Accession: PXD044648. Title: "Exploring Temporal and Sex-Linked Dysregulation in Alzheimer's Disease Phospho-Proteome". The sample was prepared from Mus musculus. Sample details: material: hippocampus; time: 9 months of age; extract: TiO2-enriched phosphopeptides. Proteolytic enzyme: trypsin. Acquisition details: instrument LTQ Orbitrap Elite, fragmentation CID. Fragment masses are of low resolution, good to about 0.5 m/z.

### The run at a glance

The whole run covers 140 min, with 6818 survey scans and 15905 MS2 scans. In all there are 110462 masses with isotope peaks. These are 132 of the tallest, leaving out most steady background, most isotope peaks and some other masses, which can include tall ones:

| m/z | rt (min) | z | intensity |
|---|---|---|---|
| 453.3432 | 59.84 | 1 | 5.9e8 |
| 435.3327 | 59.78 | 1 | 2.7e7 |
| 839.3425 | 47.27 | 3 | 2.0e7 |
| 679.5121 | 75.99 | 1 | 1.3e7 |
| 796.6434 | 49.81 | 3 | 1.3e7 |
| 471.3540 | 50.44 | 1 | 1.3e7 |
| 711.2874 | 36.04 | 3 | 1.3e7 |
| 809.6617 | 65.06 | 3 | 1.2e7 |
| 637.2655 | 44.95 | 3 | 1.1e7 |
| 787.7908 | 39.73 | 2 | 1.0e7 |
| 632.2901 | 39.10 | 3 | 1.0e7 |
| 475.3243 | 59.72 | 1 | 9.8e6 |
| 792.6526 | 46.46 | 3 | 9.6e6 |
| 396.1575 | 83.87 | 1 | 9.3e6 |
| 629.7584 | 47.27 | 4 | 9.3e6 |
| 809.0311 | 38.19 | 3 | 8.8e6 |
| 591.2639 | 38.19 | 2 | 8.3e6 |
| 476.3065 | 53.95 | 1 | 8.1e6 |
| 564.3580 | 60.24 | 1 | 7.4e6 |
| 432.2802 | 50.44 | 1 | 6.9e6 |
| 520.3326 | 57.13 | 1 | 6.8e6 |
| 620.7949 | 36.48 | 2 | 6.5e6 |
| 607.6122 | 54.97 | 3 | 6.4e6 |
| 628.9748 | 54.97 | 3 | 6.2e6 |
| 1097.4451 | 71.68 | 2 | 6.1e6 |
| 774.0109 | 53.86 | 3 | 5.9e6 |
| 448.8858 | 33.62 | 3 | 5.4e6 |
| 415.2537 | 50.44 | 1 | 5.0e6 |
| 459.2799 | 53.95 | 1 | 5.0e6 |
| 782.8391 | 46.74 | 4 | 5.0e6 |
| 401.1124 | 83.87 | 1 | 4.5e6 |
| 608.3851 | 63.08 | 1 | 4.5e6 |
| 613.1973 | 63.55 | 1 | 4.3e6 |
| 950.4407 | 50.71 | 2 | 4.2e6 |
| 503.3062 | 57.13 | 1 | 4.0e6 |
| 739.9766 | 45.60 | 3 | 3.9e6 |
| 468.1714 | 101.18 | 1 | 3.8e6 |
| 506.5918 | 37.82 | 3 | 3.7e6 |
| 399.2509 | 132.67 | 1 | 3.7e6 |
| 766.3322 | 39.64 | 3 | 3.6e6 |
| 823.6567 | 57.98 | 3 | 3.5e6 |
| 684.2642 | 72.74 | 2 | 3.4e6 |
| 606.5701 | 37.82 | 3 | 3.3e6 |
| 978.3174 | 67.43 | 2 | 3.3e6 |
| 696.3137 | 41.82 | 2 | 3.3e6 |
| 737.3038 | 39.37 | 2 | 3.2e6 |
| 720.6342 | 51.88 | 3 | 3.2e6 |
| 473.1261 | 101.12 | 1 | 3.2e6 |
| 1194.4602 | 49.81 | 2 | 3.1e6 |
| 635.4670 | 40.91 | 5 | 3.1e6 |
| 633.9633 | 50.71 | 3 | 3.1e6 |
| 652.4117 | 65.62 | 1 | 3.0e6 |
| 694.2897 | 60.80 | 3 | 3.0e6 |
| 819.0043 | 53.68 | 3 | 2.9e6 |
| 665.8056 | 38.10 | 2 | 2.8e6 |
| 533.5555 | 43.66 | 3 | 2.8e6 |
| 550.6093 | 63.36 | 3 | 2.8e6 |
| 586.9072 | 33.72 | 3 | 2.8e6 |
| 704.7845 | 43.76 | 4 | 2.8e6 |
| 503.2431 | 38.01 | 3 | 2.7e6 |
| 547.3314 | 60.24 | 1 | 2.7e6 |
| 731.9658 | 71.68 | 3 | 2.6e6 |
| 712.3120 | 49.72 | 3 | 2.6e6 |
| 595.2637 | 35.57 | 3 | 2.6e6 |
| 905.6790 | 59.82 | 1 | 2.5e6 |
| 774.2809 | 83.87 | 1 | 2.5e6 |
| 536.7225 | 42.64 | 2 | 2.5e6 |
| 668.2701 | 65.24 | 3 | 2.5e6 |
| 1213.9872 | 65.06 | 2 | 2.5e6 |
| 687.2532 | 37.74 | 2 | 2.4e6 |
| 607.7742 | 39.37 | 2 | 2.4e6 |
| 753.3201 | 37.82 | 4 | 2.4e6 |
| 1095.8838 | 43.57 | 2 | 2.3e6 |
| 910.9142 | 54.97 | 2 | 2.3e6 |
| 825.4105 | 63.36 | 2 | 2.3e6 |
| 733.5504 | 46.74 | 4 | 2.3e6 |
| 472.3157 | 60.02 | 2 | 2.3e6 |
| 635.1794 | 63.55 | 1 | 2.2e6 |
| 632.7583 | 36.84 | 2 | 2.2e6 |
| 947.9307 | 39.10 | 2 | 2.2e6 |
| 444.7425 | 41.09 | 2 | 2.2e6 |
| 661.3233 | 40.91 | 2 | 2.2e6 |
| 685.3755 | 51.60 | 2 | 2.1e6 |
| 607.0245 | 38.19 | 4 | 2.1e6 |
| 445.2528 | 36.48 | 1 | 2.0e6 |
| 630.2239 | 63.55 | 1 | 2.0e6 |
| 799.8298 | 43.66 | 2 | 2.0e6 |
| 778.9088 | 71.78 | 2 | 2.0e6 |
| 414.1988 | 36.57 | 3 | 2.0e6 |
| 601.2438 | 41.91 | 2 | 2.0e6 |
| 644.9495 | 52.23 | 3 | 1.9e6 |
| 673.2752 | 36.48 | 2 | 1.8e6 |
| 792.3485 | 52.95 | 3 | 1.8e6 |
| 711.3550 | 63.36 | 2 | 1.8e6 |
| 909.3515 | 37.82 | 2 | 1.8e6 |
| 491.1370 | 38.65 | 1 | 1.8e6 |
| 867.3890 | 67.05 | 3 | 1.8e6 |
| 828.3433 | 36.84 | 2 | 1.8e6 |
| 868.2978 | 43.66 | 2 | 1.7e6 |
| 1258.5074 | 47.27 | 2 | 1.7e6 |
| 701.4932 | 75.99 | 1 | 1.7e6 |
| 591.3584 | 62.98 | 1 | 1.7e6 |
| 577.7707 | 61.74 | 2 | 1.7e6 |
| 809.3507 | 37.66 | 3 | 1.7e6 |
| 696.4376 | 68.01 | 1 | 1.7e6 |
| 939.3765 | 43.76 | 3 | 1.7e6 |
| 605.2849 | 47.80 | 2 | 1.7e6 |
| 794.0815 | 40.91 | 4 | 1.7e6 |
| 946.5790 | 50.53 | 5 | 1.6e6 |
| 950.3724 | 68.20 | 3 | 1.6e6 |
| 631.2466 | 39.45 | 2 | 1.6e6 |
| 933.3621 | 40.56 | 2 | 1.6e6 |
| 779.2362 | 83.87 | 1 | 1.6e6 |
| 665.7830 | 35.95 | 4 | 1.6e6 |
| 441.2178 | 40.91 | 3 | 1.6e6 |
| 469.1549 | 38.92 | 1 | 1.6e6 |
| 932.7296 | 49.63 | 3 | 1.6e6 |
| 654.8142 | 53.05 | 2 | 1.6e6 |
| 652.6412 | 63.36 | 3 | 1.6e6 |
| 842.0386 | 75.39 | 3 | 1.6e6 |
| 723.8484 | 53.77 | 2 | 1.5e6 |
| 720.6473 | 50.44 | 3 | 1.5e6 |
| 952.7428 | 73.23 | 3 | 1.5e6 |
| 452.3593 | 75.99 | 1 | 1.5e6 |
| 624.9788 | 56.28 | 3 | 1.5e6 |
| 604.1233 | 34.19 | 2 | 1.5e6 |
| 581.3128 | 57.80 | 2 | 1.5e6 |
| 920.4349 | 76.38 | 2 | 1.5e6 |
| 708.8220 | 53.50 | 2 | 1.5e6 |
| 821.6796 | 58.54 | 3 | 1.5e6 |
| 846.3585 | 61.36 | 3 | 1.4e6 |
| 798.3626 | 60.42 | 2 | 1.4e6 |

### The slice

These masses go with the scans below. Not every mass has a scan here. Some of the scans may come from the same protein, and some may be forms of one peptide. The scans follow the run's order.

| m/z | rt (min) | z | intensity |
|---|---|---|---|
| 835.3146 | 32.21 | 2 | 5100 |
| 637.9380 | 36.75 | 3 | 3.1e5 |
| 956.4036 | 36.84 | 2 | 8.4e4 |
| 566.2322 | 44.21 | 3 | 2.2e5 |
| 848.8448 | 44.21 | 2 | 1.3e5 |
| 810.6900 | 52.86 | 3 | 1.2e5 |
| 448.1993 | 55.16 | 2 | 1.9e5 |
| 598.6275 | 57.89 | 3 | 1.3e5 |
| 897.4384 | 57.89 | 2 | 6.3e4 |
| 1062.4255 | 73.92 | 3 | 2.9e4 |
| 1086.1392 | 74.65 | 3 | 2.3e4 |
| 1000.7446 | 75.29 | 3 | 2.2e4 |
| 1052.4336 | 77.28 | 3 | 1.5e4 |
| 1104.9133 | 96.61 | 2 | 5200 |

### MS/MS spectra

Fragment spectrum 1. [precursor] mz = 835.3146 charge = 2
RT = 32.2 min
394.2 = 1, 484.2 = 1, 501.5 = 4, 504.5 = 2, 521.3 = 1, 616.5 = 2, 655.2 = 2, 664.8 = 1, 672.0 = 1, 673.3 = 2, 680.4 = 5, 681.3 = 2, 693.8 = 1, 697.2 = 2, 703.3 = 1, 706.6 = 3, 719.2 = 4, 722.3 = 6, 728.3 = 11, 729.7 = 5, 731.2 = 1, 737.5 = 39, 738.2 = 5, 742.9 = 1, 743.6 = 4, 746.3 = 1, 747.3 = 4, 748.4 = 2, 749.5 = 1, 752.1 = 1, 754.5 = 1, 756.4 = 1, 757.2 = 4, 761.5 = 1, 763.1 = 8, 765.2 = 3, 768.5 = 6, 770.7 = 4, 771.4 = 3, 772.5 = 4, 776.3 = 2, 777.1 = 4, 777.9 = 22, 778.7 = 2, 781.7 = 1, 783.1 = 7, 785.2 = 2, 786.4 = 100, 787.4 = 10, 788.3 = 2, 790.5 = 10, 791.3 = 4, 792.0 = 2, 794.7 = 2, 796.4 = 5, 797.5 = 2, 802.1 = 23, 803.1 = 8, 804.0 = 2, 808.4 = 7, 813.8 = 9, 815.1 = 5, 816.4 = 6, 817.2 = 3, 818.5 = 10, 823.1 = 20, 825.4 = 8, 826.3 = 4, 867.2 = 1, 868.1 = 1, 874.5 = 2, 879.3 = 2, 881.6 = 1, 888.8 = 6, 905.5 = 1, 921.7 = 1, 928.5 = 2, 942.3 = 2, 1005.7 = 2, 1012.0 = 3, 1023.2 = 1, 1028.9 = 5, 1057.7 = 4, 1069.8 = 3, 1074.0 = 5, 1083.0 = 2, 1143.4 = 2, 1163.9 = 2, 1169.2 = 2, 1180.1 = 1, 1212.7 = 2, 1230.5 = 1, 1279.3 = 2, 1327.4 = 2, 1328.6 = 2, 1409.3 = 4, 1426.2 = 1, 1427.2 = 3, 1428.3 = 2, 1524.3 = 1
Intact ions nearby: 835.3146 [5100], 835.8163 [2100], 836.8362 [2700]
Interpretation: DKKES(ph)TDES(ph)EVDK
Confidence in the match: low
Lower-ranked matches: DKKEST(ph)DES(ph)EVDK (very low); DKKES(ph)T(ph)DESEVDK (very low)
The peaks do not settle the modification site.
Fragment ions (first sequence):
m/z 777.9: y12^2
m/z 1328.6: y11-98

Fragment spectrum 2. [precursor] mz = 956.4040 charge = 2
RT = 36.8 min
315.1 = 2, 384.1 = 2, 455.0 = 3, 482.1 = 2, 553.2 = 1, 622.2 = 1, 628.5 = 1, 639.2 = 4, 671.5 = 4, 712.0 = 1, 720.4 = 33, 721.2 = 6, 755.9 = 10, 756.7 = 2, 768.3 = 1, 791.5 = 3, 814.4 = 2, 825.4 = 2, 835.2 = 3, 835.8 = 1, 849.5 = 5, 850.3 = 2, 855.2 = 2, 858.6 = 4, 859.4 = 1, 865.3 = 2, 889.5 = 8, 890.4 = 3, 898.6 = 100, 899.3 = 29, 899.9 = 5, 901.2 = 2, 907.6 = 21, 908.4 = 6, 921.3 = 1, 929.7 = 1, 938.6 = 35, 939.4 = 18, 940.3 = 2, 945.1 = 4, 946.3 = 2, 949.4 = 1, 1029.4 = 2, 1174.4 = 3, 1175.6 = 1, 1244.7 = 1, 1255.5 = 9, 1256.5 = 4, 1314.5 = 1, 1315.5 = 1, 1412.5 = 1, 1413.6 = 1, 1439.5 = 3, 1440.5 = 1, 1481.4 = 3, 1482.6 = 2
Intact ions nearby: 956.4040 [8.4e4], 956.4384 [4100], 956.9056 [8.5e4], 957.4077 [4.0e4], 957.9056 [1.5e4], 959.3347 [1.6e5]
Interpretation: ENSAAPS(ph)PGRPQSAS(ph)PAK
Confidence in the match: fairly high
Fragment ions:
m/z 315.1: y3
m/z 482.1: y4
m/z 865.3: y8
m/z 1439.5: y13
m/z 720.4: y13^2
m/z 755.9: y14^2
m/z 791.5: y15^2
m/z 835.2: y16^2
m/z 1244.7: y12-98
m/z 639.2: b7-98
m/z 949.4: b10-98
m/z 1174.4: b12-98
m/z 1255.5: b12-17
m/z 907.6: prec-98^2
m/z 1256.5: b12-17 M+1
m/z 1440.5: y13 M+1

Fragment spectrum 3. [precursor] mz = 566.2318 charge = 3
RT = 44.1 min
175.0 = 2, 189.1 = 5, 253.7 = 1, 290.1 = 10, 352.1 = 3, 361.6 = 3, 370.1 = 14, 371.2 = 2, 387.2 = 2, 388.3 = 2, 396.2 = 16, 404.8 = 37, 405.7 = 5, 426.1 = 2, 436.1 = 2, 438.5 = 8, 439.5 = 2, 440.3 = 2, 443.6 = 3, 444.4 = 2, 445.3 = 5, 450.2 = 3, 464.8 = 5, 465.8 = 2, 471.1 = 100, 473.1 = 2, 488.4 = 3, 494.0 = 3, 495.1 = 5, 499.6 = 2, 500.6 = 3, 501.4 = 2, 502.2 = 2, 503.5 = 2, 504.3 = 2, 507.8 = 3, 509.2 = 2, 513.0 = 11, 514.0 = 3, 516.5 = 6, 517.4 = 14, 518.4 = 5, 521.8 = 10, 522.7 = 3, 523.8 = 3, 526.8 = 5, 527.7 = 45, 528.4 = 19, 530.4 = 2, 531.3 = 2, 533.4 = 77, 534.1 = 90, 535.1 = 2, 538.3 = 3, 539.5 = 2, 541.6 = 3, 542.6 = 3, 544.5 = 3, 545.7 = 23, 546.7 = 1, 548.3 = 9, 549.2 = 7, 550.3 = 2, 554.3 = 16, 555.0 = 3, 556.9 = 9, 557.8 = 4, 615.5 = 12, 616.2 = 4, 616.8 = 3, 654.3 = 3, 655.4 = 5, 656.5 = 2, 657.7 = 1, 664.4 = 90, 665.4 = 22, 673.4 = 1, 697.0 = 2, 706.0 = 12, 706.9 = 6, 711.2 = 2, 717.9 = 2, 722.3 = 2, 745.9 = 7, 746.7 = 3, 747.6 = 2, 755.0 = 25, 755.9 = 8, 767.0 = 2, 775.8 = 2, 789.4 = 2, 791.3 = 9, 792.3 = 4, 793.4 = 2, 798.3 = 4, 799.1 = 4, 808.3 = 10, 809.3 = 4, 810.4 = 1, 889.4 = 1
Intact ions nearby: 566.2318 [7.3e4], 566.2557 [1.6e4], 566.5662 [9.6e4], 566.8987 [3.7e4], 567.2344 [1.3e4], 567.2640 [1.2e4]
Interpretation: TST(ph)PVRS(ph)PGGSTMMK
Confidence in the match: fairly high
Fragment ions:
m/z 654.3: y6
m/z 808.3: y8
m/z 404.8: y8^2
m/z 488.4: y9^2
m/z 664.4: y12^2
m/z 755.0: y13^2
m/z 189.1: b2
m/z 370.1: b3
m/z 722.3: b6
m/z 517.4: y10-98^2
m/z 706.0: y13-98^2
m/z 471.1: y13-98^3
m/z 548.3: b5-18
m/z 545.7: b11-98^2
m/z 396.2: b7-98^2 or y8-17^2
m/z 615.5: y12-98^2 or y11^2
m/z 791.3: b7-98 or y8-17
m/z 534.1: prec-98^3
m/z 371.2: b3 M+1
m/z 809.3: y8 M+1

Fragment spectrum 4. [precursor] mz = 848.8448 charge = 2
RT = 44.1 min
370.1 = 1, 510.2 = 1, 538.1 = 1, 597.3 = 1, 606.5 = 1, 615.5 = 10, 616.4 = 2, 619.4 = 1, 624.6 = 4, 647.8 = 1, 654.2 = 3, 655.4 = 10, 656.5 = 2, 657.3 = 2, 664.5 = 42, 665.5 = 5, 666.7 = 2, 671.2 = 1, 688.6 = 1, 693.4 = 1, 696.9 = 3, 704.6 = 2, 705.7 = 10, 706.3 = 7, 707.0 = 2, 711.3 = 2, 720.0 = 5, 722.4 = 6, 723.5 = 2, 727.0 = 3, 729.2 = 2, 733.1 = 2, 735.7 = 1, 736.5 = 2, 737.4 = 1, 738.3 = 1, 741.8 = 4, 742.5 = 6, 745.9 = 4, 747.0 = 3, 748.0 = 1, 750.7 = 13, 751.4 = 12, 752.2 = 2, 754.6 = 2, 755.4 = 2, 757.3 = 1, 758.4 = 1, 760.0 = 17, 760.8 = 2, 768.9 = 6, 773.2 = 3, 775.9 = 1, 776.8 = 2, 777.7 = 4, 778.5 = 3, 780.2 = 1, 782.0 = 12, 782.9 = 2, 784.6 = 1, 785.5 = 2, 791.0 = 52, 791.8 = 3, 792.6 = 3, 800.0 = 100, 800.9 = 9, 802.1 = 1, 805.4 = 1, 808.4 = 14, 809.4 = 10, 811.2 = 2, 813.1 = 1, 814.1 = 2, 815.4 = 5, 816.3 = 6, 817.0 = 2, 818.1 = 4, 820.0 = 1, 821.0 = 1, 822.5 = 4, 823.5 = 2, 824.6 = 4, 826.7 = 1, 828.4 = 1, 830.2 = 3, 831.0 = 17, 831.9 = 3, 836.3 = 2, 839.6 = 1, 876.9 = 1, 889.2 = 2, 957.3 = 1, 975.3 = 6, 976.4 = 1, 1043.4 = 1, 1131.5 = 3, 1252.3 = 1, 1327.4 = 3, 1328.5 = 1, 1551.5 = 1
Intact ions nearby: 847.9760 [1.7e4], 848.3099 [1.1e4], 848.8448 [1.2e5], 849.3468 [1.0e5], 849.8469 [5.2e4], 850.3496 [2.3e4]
The same neutral mass as scan 3, in a different charge state and at about the same time. Shared peaks include scan 3's b6, y6, y8 and y12^2.
Interpretation: TST(ph)PVRS(ph)PGGSTMMK
Confidence in the match: medium
Lower-ranked matches: T(ph)STPVRS(ph)PGGSTMMK (very low); TS(ph)TPVRS(ph)PGGSTMMK (very low)
The peaks do not settle the modification site.
Fragment ions (first sequence):
m/z 654.2: y6
m/z 711.3: y7
m/z 808.4: y8
m/z 975.3: y9
m/z 1131.5: y10
m/z 1327.4: y12
m/z 664.5: y12^2
m/z 722.4: b6
m/z 655.4: y12-18^2
m/z 705.7: y13-98^2
m/z 624.6: b6-98
m/z 727.0: b14-98^2
m/z 615.5: y12-98^2 or y11^2
m/z 800.0: prec-98^2
m/z 723.5: b6 M+1
m/z 976.4: y9 M+1
m/z 1328.5: y12 M+1

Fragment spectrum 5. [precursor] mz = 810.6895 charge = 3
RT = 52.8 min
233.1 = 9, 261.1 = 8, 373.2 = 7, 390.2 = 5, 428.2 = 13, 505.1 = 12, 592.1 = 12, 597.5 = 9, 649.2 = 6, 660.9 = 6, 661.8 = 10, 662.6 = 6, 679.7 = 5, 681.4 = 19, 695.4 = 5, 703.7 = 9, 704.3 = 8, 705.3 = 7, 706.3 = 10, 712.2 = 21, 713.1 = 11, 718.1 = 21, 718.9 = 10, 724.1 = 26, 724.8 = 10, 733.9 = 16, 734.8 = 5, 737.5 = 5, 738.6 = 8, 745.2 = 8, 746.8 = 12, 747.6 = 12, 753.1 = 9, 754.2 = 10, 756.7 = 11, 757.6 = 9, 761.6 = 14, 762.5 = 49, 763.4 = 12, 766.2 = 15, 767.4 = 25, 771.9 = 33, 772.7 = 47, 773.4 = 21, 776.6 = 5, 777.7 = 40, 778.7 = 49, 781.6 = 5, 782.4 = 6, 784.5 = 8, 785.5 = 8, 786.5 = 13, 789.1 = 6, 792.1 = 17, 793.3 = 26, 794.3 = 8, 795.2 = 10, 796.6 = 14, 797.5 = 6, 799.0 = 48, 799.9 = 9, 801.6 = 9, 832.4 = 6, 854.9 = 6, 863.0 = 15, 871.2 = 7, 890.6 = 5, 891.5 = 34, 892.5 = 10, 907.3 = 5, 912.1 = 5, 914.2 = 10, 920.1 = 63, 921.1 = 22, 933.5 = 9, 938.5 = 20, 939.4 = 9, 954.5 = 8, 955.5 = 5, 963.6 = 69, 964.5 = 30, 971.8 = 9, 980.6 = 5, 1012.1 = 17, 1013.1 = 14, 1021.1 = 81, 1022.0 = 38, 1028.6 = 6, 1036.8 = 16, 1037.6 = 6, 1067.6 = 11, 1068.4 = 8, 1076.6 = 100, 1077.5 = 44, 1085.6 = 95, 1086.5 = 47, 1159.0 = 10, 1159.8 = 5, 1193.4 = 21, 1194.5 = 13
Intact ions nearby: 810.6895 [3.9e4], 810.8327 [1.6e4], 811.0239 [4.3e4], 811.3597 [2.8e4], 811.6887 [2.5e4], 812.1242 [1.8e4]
Interpretation: LFEDSGGNSGGSGGGGRPTLSS(ph)PEK
Confidence in the match: low
Lower-ranked matches: LFEDSGGNSGGSGGGGRPTLS(ph)SPEK (very low); LFEDSGGNSGGSGGGGRPT(ph)LSSPEK (very low)
The peaks do not settle the modification site.
Fragment ions (first sequence):
m/z 373.2: y3
m/z 938.5: y8
m/z 661.8: y13^2
m/z 733.9: y15^2
m/z 762.5: y16^2
m/z 863.0: y18^2
m/z 891.5: y19^2
m/z 920.1: y20^2
m/z 963.6: y21^2
m/z 1021.1: y22^2
m/z 1085.6: y23^2
m/z 1159.0: y24^2
m/z 261.1: b2
m/z 390.2: b3
m/z 505.1: b4
m/z 592.1: b5
m/z 649.2: b6
m/z 706.3: b7
m/z 907.3: b9
m/z 746.8: b17^2
m/z 871.2: y20-98^2
m/z 1036.8: y23-98^2
m/z 786.5: b18-18^2
m/z 980.6: b22-98^2
m/z 233.1: a2
m/z 777.7: prec-98^3
m/z 939.4: y8 M+1

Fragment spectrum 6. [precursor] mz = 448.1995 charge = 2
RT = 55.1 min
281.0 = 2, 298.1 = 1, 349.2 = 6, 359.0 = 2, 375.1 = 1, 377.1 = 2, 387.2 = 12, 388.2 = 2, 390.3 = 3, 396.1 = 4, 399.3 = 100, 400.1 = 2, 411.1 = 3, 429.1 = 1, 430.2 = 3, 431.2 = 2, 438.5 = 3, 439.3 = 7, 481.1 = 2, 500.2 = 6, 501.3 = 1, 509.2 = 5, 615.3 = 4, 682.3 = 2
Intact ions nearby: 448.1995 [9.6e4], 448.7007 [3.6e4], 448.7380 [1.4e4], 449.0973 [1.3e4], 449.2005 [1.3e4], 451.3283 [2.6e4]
Interpretation: S(ph)LDLPDR
Confidence in the match: fairly high
Fragment ions:
m/z 387.2: y3
m/z 500.2: y4
m/z 615.3: y5
m/z 281.0: b2
m/z 396.1: b3
m/z 509.2: b4
m/z 298.1: b3-98
m/z 411.1: b4-98
m/z 399.3: prec-98^2
m/z 439.3: prec-18^2
m/z 388.2: y3 M+1
m/z 501.3: y4 M+1

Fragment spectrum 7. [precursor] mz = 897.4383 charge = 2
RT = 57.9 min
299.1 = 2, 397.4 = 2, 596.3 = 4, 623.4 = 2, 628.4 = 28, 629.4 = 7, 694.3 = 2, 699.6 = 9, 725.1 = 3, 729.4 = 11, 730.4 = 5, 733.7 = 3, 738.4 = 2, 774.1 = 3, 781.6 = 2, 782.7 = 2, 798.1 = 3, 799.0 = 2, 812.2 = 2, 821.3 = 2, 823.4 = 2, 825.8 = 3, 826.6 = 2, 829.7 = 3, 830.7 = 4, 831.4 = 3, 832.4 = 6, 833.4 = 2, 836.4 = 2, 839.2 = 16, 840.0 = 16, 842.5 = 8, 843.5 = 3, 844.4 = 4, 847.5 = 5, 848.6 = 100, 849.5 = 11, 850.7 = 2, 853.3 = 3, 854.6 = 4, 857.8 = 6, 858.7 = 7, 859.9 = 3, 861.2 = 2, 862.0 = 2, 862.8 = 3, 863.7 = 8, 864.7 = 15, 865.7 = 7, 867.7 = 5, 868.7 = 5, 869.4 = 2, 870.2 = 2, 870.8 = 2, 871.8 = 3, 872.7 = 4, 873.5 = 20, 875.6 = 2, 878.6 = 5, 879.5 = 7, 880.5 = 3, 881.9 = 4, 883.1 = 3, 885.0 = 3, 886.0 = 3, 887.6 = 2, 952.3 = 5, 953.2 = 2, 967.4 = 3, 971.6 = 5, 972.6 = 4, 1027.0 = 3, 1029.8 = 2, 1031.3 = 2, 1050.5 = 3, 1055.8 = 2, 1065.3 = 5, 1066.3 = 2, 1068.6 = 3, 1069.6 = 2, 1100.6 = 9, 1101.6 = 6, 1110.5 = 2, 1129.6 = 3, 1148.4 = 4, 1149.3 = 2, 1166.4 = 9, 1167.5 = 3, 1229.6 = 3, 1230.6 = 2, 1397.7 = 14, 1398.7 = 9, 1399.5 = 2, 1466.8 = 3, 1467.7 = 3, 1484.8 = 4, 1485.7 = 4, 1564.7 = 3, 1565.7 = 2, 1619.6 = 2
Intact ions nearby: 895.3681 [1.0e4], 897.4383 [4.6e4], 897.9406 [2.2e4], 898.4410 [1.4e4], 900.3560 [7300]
Interpretation: TKS(ph)PAEEELTPSAVVR
Confidence in the match: high
Fragment ions:
m/z 628.4: y6
m/z 729.4: y7
m/z 842.5: y8
m/z 971.6: y9
m/z 1100.6: y10
m/z 1229.6: y11
m/z 1397.7: y13
m/z 699.6: y13^2
m/z 1564.7: y14
m/z 694.3: b6
m/z 952.3: b8
m/z 1166.4: b10
m/z 1619.6: b15
m/z 1466.8: y14-98
m/z 299.1: b3-98
m/z 596.3: b6-98
m/z 967.4: b9-98
m/z 1068.6: b10-98
m/z 1148.4: b10-18
m/z 848.6: prec-98^2
m/z 629.4: y6 M+1
m/z 730.4: y7 M+1
m/z 843.5: y8 M+1
m/z 953.2: b8 M+1
m/z 1069.6: b10-98 M+1
m/z 1101.6: y10 M+1
m/z 1167.5: b10 M+1
m/z 1230.6: y11 M+1
m/z 1398.7: y13 M+1
m/z 1467.7: y14-98 M+1
m/z 1565.7: y14 M+1

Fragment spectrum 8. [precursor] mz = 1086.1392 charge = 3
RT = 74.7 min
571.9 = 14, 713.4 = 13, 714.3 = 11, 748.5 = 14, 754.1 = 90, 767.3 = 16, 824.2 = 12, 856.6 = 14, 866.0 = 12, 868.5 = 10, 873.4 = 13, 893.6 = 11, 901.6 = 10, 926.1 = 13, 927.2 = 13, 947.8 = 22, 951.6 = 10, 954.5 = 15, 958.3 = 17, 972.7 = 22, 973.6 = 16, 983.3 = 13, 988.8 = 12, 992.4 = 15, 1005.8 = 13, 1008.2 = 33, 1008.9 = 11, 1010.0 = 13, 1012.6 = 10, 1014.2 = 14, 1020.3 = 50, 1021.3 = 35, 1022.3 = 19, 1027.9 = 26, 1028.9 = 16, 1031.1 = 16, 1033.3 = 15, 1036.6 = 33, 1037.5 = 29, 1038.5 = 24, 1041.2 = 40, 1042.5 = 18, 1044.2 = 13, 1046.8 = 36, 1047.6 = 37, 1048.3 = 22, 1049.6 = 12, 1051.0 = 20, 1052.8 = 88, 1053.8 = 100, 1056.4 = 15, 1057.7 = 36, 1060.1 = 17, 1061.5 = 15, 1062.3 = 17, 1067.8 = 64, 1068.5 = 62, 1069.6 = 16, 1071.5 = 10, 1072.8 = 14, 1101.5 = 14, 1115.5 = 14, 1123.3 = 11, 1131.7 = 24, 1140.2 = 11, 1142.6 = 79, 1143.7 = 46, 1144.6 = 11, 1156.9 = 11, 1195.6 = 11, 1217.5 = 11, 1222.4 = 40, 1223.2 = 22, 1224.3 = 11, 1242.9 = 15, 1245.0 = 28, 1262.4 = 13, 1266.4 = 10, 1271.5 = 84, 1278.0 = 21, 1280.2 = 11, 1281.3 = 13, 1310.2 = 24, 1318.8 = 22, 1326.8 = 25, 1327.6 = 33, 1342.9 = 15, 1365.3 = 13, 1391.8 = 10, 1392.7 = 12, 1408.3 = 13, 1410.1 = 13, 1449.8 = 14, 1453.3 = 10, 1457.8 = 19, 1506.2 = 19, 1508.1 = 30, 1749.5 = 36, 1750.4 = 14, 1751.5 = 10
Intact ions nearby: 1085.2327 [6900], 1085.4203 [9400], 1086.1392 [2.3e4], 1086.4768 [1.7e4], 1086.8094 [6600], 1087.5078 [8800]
Interpretation: C(cam)YSVQEPSEDS(ph)EEEPPAVPVVVAESQSAR at M+1
Confidence in the match: low
Lower-ranked matches: C(cam)YSVQEPS(ph)EDSEEEPPAVPVVVAESQSAR at M+1 (very low)
The peaks do not settle the modification site.
Fragment ions (first sequence):
m/z 748.5: y7
m/z 1142.6: y11
m/z 571.9: y11^2
m/z 754.1: y15^2
m/z 947.8: y18^2
m/z 1031.1: y19^2
m/z 1245.0: y23^2
m/z 767.3: b6
m/z 1749.5: b14
m/z 1008.2: b17^2
m/z 1057.7: b18^2
m/z 1052.8: prec-98^3
m/z 1143.7: y11 M+1
m/z 1750.4: b14 M+1

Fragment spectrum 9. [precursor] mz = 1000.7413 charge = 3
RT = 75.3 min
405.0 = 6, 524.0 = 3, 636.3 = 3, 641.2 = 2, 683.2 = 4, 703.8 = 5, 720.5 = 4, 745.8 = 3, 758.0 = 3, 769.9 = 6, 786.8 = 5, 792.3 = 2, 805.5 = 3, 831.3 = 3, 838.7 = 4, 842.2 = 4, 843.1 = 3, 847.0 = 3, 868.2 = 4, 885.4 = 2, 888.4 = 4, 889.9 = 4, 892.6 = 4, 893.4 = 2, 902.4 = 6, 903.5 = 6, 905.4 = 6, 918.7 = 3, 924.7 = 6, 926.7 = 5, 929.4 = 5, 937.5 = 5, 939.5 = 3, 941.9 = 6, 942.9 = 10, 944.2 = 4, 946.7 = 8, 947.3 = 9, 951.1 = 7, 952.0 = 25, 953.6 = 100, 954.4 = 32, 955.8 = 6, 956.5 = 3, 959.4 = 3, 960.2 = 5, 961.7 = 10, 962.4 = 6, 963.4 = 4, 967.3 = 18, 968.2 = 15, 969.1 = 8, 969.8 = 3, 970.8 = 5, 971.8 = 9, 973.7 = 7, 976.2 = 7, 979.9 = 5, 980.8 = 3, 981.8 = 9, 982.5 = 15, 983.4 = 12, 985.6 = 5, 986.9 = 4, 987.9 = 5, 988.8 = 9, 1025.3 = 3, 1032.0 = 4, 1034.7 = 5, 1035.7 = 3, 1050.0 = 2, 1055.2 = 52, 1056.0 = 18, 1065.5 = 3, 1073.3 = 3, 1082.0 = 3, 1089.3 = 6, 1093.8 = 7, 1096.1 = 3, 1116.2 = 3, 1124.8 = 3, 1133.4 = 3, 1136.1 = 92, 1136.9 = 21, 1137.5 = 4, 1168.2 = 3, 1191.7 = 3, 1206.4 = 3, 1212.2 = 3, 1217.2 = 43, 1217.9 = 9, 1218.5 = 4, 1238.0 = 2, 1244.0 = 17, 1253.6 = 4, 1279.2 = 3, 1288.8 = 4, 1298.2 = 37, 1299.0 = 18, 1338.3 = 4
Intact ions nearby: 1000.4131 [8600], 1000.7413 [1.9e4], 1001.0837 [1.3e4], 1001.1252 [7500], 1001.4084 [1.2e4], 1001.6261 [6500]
Interpretation: no reliable match

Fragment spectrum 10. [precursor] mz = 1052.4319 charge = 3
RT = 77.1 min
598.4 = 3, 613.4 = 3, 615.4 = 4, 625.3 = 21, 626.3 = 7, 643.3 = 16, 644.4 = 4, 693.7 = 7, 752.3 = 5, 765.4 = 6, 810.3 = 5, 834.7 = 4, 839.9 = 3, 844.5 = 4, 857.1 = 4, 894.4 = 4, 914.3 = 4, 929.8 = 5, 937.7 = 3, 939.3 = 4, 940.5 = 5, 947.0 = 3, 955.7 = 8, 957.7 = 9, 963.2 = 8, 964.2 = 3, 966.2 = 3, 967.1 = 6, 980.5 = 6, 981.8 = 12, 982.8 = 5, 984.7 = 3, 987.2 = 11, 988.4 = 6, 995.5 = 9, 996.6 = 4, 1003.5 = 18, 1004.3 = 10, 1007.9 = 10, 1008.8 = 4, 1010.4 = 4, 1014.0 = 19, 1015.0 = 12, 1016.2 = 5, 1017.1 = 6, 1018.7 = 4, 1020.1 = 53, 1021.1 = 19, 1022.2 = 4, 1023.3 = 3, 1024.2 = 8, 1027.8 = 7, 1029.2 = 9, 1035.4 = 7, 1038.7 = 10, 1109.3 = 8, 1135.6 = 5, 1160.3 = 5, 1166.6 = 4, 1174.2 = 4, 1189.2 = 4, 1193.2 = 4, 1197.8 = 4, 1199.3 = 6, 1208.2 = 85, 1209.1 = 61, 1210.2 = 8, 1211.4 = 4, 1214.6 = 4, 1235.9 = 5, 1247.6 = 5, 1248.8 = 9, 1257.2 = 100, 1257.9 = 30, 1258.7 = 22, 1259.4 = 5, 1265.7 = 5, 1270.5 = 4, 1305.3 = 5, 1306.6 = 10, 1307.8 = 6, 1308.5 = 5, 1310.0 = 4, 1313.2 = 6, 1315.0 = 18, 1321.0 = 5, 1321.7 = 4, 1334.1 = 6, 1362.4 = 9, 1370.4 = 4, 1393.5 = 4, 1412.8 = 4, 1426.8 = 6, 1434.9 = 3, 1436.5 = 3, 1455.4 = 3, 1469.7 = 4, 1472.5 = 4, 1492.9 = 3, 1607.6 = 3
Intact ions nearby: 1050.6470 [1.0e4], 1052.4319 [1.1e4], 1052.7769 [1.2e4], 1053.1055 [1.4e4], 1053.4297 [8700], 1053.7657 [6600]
Interpretation: unknown

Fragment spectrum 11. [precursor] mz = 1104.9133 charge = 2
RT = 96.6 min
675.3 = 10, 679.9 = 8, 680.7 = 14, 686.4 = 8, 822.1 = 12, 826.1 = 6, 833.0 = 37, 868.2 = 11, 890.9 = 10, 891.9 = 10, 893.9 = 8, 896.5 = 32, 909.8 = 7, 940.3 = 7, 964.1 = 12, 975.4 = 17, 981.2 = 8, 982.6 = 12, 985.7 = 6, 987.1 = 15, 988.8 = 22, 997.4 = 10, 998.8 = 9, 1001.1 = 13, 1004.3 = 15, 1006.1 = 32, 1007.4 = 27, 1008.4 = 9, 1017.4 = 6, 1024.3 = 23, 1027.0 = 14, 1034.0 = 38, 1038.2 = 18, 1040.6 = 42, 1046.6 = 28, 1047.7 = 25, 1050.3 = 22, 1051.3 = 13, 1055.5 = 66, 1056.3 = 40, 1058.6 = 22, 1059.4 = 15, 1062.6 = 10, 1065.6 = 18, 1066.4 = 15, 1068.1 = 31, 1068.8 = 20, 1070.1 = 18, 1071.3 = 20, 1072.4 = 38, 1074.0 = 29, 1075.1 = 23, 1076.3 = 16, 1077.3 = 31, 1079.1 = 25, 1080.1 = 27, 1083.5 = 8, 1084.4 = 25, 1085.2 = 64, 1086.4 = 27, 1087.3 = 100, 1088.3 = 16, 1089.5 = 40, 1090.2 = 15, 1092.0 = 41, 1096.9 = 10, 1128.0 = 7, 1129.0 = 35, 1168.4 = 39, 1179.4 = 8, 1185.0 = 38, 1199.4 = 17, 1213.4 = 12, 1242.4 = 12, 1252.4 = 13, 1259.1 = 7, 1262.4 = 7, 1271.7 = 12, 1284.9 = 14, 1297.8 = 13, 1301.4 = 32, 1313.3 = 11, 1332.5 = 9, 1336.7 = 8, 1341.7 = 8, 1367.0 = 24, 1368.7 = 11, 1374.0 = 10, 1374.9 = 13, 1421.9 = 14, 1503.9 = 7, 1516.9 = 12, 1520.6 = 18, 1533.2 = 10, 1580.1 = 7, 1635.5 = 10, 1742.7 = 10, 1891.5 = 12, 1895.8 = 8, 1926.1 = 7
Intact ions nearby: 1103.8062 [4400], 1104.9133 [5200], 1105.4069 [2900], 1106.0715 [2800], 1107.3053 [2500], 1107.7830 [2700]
Interpretation: not identified

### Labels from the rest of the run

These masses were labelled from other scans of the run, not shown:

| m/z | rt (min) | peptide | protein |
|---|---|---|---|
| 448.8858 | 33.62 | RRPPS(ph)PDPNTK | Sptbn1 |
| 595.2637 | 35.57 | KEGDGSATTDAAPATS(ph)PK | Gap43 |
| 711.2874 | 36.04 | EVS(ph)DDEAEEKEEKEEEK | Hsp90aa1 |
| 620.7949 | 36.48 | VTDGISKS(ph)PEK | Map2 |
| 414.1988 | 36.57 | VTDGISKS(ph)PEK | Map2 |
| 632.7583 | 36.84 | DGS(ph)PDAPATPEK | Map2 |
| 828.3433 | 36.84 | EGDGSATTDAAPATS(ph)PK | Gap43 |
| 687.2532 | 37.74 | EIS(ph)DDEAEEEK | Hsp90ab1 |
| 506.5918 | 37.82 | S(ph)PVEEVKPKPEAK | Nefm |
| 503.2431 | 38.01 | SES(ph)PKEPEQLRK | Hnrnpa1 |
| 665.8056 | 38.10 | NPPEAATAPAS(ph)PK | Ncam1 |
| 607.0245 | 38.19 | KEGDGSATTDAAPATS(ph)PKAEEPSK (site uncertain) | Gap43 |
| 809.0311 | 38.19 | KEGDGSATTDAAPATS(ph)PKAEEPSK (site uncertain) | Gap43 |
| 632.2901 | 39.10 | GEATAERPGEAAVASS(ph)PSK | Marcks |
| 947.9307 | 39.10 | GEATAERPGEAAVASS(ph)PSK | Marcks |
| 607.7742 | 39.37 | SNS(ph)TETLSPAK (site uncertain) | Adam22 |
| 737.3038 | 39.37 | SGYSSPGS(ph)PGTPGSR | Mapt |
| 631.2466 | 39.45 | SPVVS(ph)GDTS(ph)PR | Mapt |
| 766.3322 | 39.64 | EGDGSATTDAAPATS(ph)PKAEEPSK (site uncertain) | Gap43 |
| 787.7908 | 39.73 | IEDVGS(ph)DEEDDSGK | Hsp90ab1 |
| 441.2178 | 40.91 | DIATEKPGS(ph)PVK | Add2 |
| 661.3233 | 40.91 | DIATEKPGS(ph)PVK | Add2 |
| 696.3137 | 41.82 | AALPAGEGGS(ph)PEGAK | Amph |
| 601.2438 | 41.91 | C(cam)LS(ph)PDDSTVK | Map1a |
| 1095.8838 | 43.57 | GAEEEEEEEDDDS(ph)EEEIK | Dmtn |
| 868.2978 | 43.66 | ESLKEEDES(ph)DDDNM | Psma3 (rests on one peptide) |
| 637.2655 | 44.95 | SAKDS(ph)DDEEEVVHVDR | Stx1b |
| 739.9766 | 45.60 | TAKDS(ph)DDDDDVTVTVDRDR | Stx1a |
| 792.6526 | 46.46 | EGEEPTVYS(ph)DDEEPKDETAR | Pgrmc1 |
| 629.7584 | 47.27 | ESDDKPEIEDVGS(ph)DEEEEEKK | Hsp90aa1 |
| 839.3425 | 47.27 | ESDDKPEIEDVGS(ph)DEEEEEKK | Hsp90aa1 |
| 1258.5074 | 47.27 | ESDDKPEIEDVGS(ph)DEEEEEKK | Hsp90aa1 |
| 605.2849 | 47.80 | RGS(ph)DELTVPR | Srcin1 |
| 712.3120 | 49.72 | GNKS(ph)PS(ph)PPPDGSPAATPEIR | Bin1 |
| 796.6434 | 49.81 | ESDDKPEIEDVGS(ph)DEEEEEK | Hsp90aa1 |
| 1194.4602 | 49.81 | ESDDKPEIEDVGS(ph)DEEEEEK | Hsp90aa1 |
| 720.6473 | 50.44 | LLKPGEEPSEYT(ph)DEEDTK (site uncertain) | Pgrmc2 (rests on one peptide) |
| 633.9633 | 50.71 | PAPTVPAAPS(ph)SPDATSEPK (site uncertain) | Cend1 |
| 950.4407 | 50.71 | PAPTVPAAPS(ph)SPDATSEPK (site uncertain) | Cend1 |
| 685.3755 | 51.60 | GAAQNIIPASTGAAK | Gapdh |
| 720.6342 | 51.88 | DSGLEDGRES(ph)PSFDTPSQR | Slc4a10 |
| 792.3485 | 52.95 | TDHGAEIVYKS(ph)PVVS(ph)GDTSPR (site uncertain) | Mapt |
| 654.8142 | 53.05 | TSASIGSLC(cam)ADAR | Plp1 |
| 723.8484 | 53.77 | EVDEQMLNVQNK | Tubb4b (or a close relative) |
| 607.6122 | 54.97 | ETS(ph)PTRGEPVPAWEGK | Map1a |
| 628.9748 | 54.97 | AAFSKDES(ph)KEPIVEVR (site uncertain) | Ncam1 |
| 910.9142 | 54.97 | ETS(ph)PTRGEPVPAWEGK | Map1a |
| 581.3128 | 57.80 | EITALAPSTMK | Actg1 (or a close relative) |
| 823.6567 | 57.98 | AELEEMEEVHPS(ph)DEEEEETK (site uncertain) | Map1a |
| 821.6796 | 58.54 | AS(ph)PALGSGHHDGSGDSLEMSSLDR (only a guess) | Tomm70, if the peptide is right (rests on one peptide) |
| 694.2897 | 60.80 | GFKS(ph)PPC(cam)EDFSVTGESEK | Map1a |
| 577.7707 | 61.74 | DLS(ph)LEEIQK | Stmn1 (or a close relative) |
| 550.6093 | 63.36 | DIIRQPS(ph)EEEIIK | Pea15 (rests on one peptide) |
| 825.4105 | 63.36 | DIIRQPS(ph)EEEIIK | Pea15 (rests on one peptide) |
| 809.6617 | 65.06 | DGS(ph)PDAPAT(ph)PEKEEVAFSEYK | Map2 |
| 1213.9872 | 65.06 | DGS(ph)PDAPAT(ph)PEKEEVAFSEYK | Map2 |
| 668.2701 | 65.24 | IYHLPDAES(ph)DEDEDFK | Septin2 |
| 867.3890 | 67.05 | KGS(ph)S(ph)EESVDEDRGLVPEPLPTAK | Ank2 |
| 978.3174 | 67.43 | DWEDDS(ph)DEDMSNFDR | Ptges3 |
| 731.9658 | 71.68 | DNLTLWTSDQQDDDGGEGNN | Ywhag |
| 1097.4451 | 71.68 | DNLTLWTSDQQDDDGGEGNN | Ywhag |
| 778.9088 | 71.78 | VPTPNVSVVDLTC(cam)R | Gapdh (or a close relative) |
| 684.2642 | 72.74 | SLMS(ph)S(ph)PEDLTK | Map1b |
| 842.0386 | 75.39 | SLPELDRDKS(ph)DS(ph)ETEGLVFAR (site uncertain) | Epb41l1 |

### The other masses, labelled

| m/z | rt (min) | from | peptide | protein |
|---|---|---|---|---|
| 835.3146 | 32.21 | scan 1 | DKKES(ph)TDES(ph)EVDK (site uncertain) | Lrrc7 |
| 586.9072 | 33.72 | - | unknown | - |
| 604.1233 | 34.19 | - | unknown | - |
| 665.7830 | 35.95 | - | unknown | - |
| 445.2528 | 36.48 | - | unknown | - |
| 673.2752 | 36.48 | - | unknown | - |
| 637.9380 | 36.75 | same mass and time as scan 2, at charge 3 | ENSAAPS(ph)PGRPQSAS(ph)PAK | Palm |
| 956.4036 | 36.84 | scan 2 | ENSAAPS(ph)PGRPQSAS(ph)PAK | Palm |
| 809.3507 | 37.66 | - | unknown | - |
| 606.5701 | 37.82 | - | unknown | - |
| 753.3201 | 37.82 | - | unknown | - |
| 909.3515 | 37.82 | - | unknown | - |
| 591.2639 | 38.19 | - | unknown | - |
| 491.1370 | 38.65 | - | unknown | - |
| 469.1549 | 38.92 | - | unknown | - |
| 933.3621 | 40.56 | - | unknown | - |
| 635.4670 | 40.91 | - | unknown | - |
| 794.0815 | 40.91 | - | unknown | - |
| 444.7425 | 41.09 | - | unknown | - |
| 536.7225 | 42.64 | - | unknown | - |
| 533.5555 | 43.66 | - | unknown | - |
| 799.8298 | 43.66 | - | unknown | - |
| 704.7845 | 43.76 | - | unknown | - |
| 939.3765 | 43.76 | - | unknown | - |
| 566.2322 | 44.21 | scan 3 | TST(ph)PVRS(ph)PGGSTMMK | Palm |
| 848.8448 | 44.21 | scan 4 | TST(ph)PVRS(ph)PGGSTMMK (site uncertain) | Palm |
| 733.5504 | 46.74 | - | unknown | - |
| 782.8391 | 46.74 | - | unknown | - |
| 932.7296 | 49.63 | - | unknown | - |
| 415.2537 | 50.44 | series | likely an ethoxylated polymer, one of a series with steps of C2H4O | - |
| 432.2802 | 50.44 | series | likely an ethoxylated polymer, one of a series with steps of C2H4O | - |
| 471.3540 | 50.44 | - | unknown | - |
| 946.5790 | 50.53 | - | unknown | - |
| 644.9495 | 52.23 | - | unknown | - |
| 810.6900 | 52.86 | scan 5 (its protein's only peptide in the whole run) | LFEDSGGNSGGSGGGGRPTLSS(ph)PEK (site uncertain) | Slitrk3 (rests on one peptide) |
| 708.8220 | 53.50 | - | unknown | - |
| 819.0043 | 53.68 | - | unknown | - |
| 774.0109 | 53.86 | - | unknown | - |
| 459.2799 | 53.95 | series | likely an ethoxylated polymer, one of a series with steps of C2H4O | - |
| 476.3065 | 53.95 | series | likely an ethoxylated polymer, one of a series with steps of C2H4O | - |
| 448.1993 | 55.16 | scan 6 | S(ph)LDLPDR | Dlgap2 |
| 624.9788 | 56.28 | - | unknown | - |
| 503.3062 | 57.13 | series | likely an ethoxylated polymer, one of a series with steps of C2H4O | - |
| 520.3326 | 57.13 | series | likely an ethoxylated polymer, one of a series with steps of C2H4O | - |
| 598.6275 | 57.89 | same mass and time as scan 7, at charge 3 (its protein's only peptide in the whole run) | TKS(ph)PAEEELTPSAVVR | Plekha6 (rests on one peptide) |
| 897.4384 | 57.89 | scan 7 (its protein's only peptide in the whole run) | TKS(ph)PAEEELTPSAVVR | Plekha6 (rests on one peptide) |
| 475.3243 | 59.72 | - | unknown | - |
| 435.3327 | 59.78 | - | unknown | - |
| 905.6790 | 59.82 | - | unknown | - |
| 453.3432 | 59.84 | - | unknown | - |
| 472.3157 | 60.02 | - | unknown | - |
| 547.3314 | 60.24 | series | likely an ethoxylated polymer, one of a series with steps of C2H4O | - |
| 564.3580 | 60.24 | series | likely an ethoxylated polymer, one of a series with steps of C2H4O | - |
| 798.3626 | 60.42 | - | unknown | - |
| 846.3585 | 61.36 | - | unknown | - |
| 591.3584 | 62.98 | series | likely an ethoxylated polymer, one of a series with steps of C2H4O | - |
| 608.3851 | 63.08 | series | likely an ethoxylated polymer, one of a series with steps of C2H4O | - |
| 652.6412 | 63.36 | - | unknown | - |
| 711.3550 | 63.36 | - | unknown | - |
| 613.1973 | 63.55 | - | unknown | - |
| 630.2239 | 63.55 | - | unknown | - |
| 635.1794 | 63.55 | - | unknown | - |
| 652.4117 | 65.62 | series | likely an ethoxylated polymer, one of a series with steps of C2H4O | - |
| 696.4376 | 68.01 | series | likely an ethoxylated polymer, one of a series with steps of C2H4O | - |
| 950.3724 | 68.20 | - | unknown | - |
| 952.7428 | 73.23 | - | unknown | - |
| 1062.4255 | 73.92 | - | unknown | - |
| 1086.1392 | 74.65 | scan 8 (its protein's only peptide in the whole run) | C(cam)YSVQEPSEDS(ph)EEEPPAVPVVVAESQSAR at M+1 (uncertain) | Aatk, if the peptide is right (rests on one peptide) |
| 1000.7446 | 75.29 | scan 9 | unknown | - |
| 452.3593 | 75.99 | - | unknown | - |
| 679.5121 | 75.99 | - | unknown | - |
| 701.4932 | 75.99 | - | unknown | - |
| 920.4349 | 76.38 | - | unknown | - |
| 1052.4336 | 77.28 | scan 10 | unknown | - |
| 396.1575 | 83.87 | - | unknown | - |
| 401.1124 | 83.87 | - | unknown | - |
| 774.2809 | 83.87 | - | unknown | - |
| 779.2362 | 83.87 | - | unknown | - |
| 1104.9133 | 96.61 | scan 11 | unknown | - |
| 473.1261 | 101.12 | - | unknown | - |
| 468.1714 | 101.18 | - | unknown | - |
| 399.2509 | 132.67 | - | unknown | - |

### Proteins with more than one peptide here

- Scans 2, 3 and 4: 2 peptides of Paralemmin-1 (Palm, Q9Z0P4). These scans cover residues 110-127 and 151-165 of its 383 residues.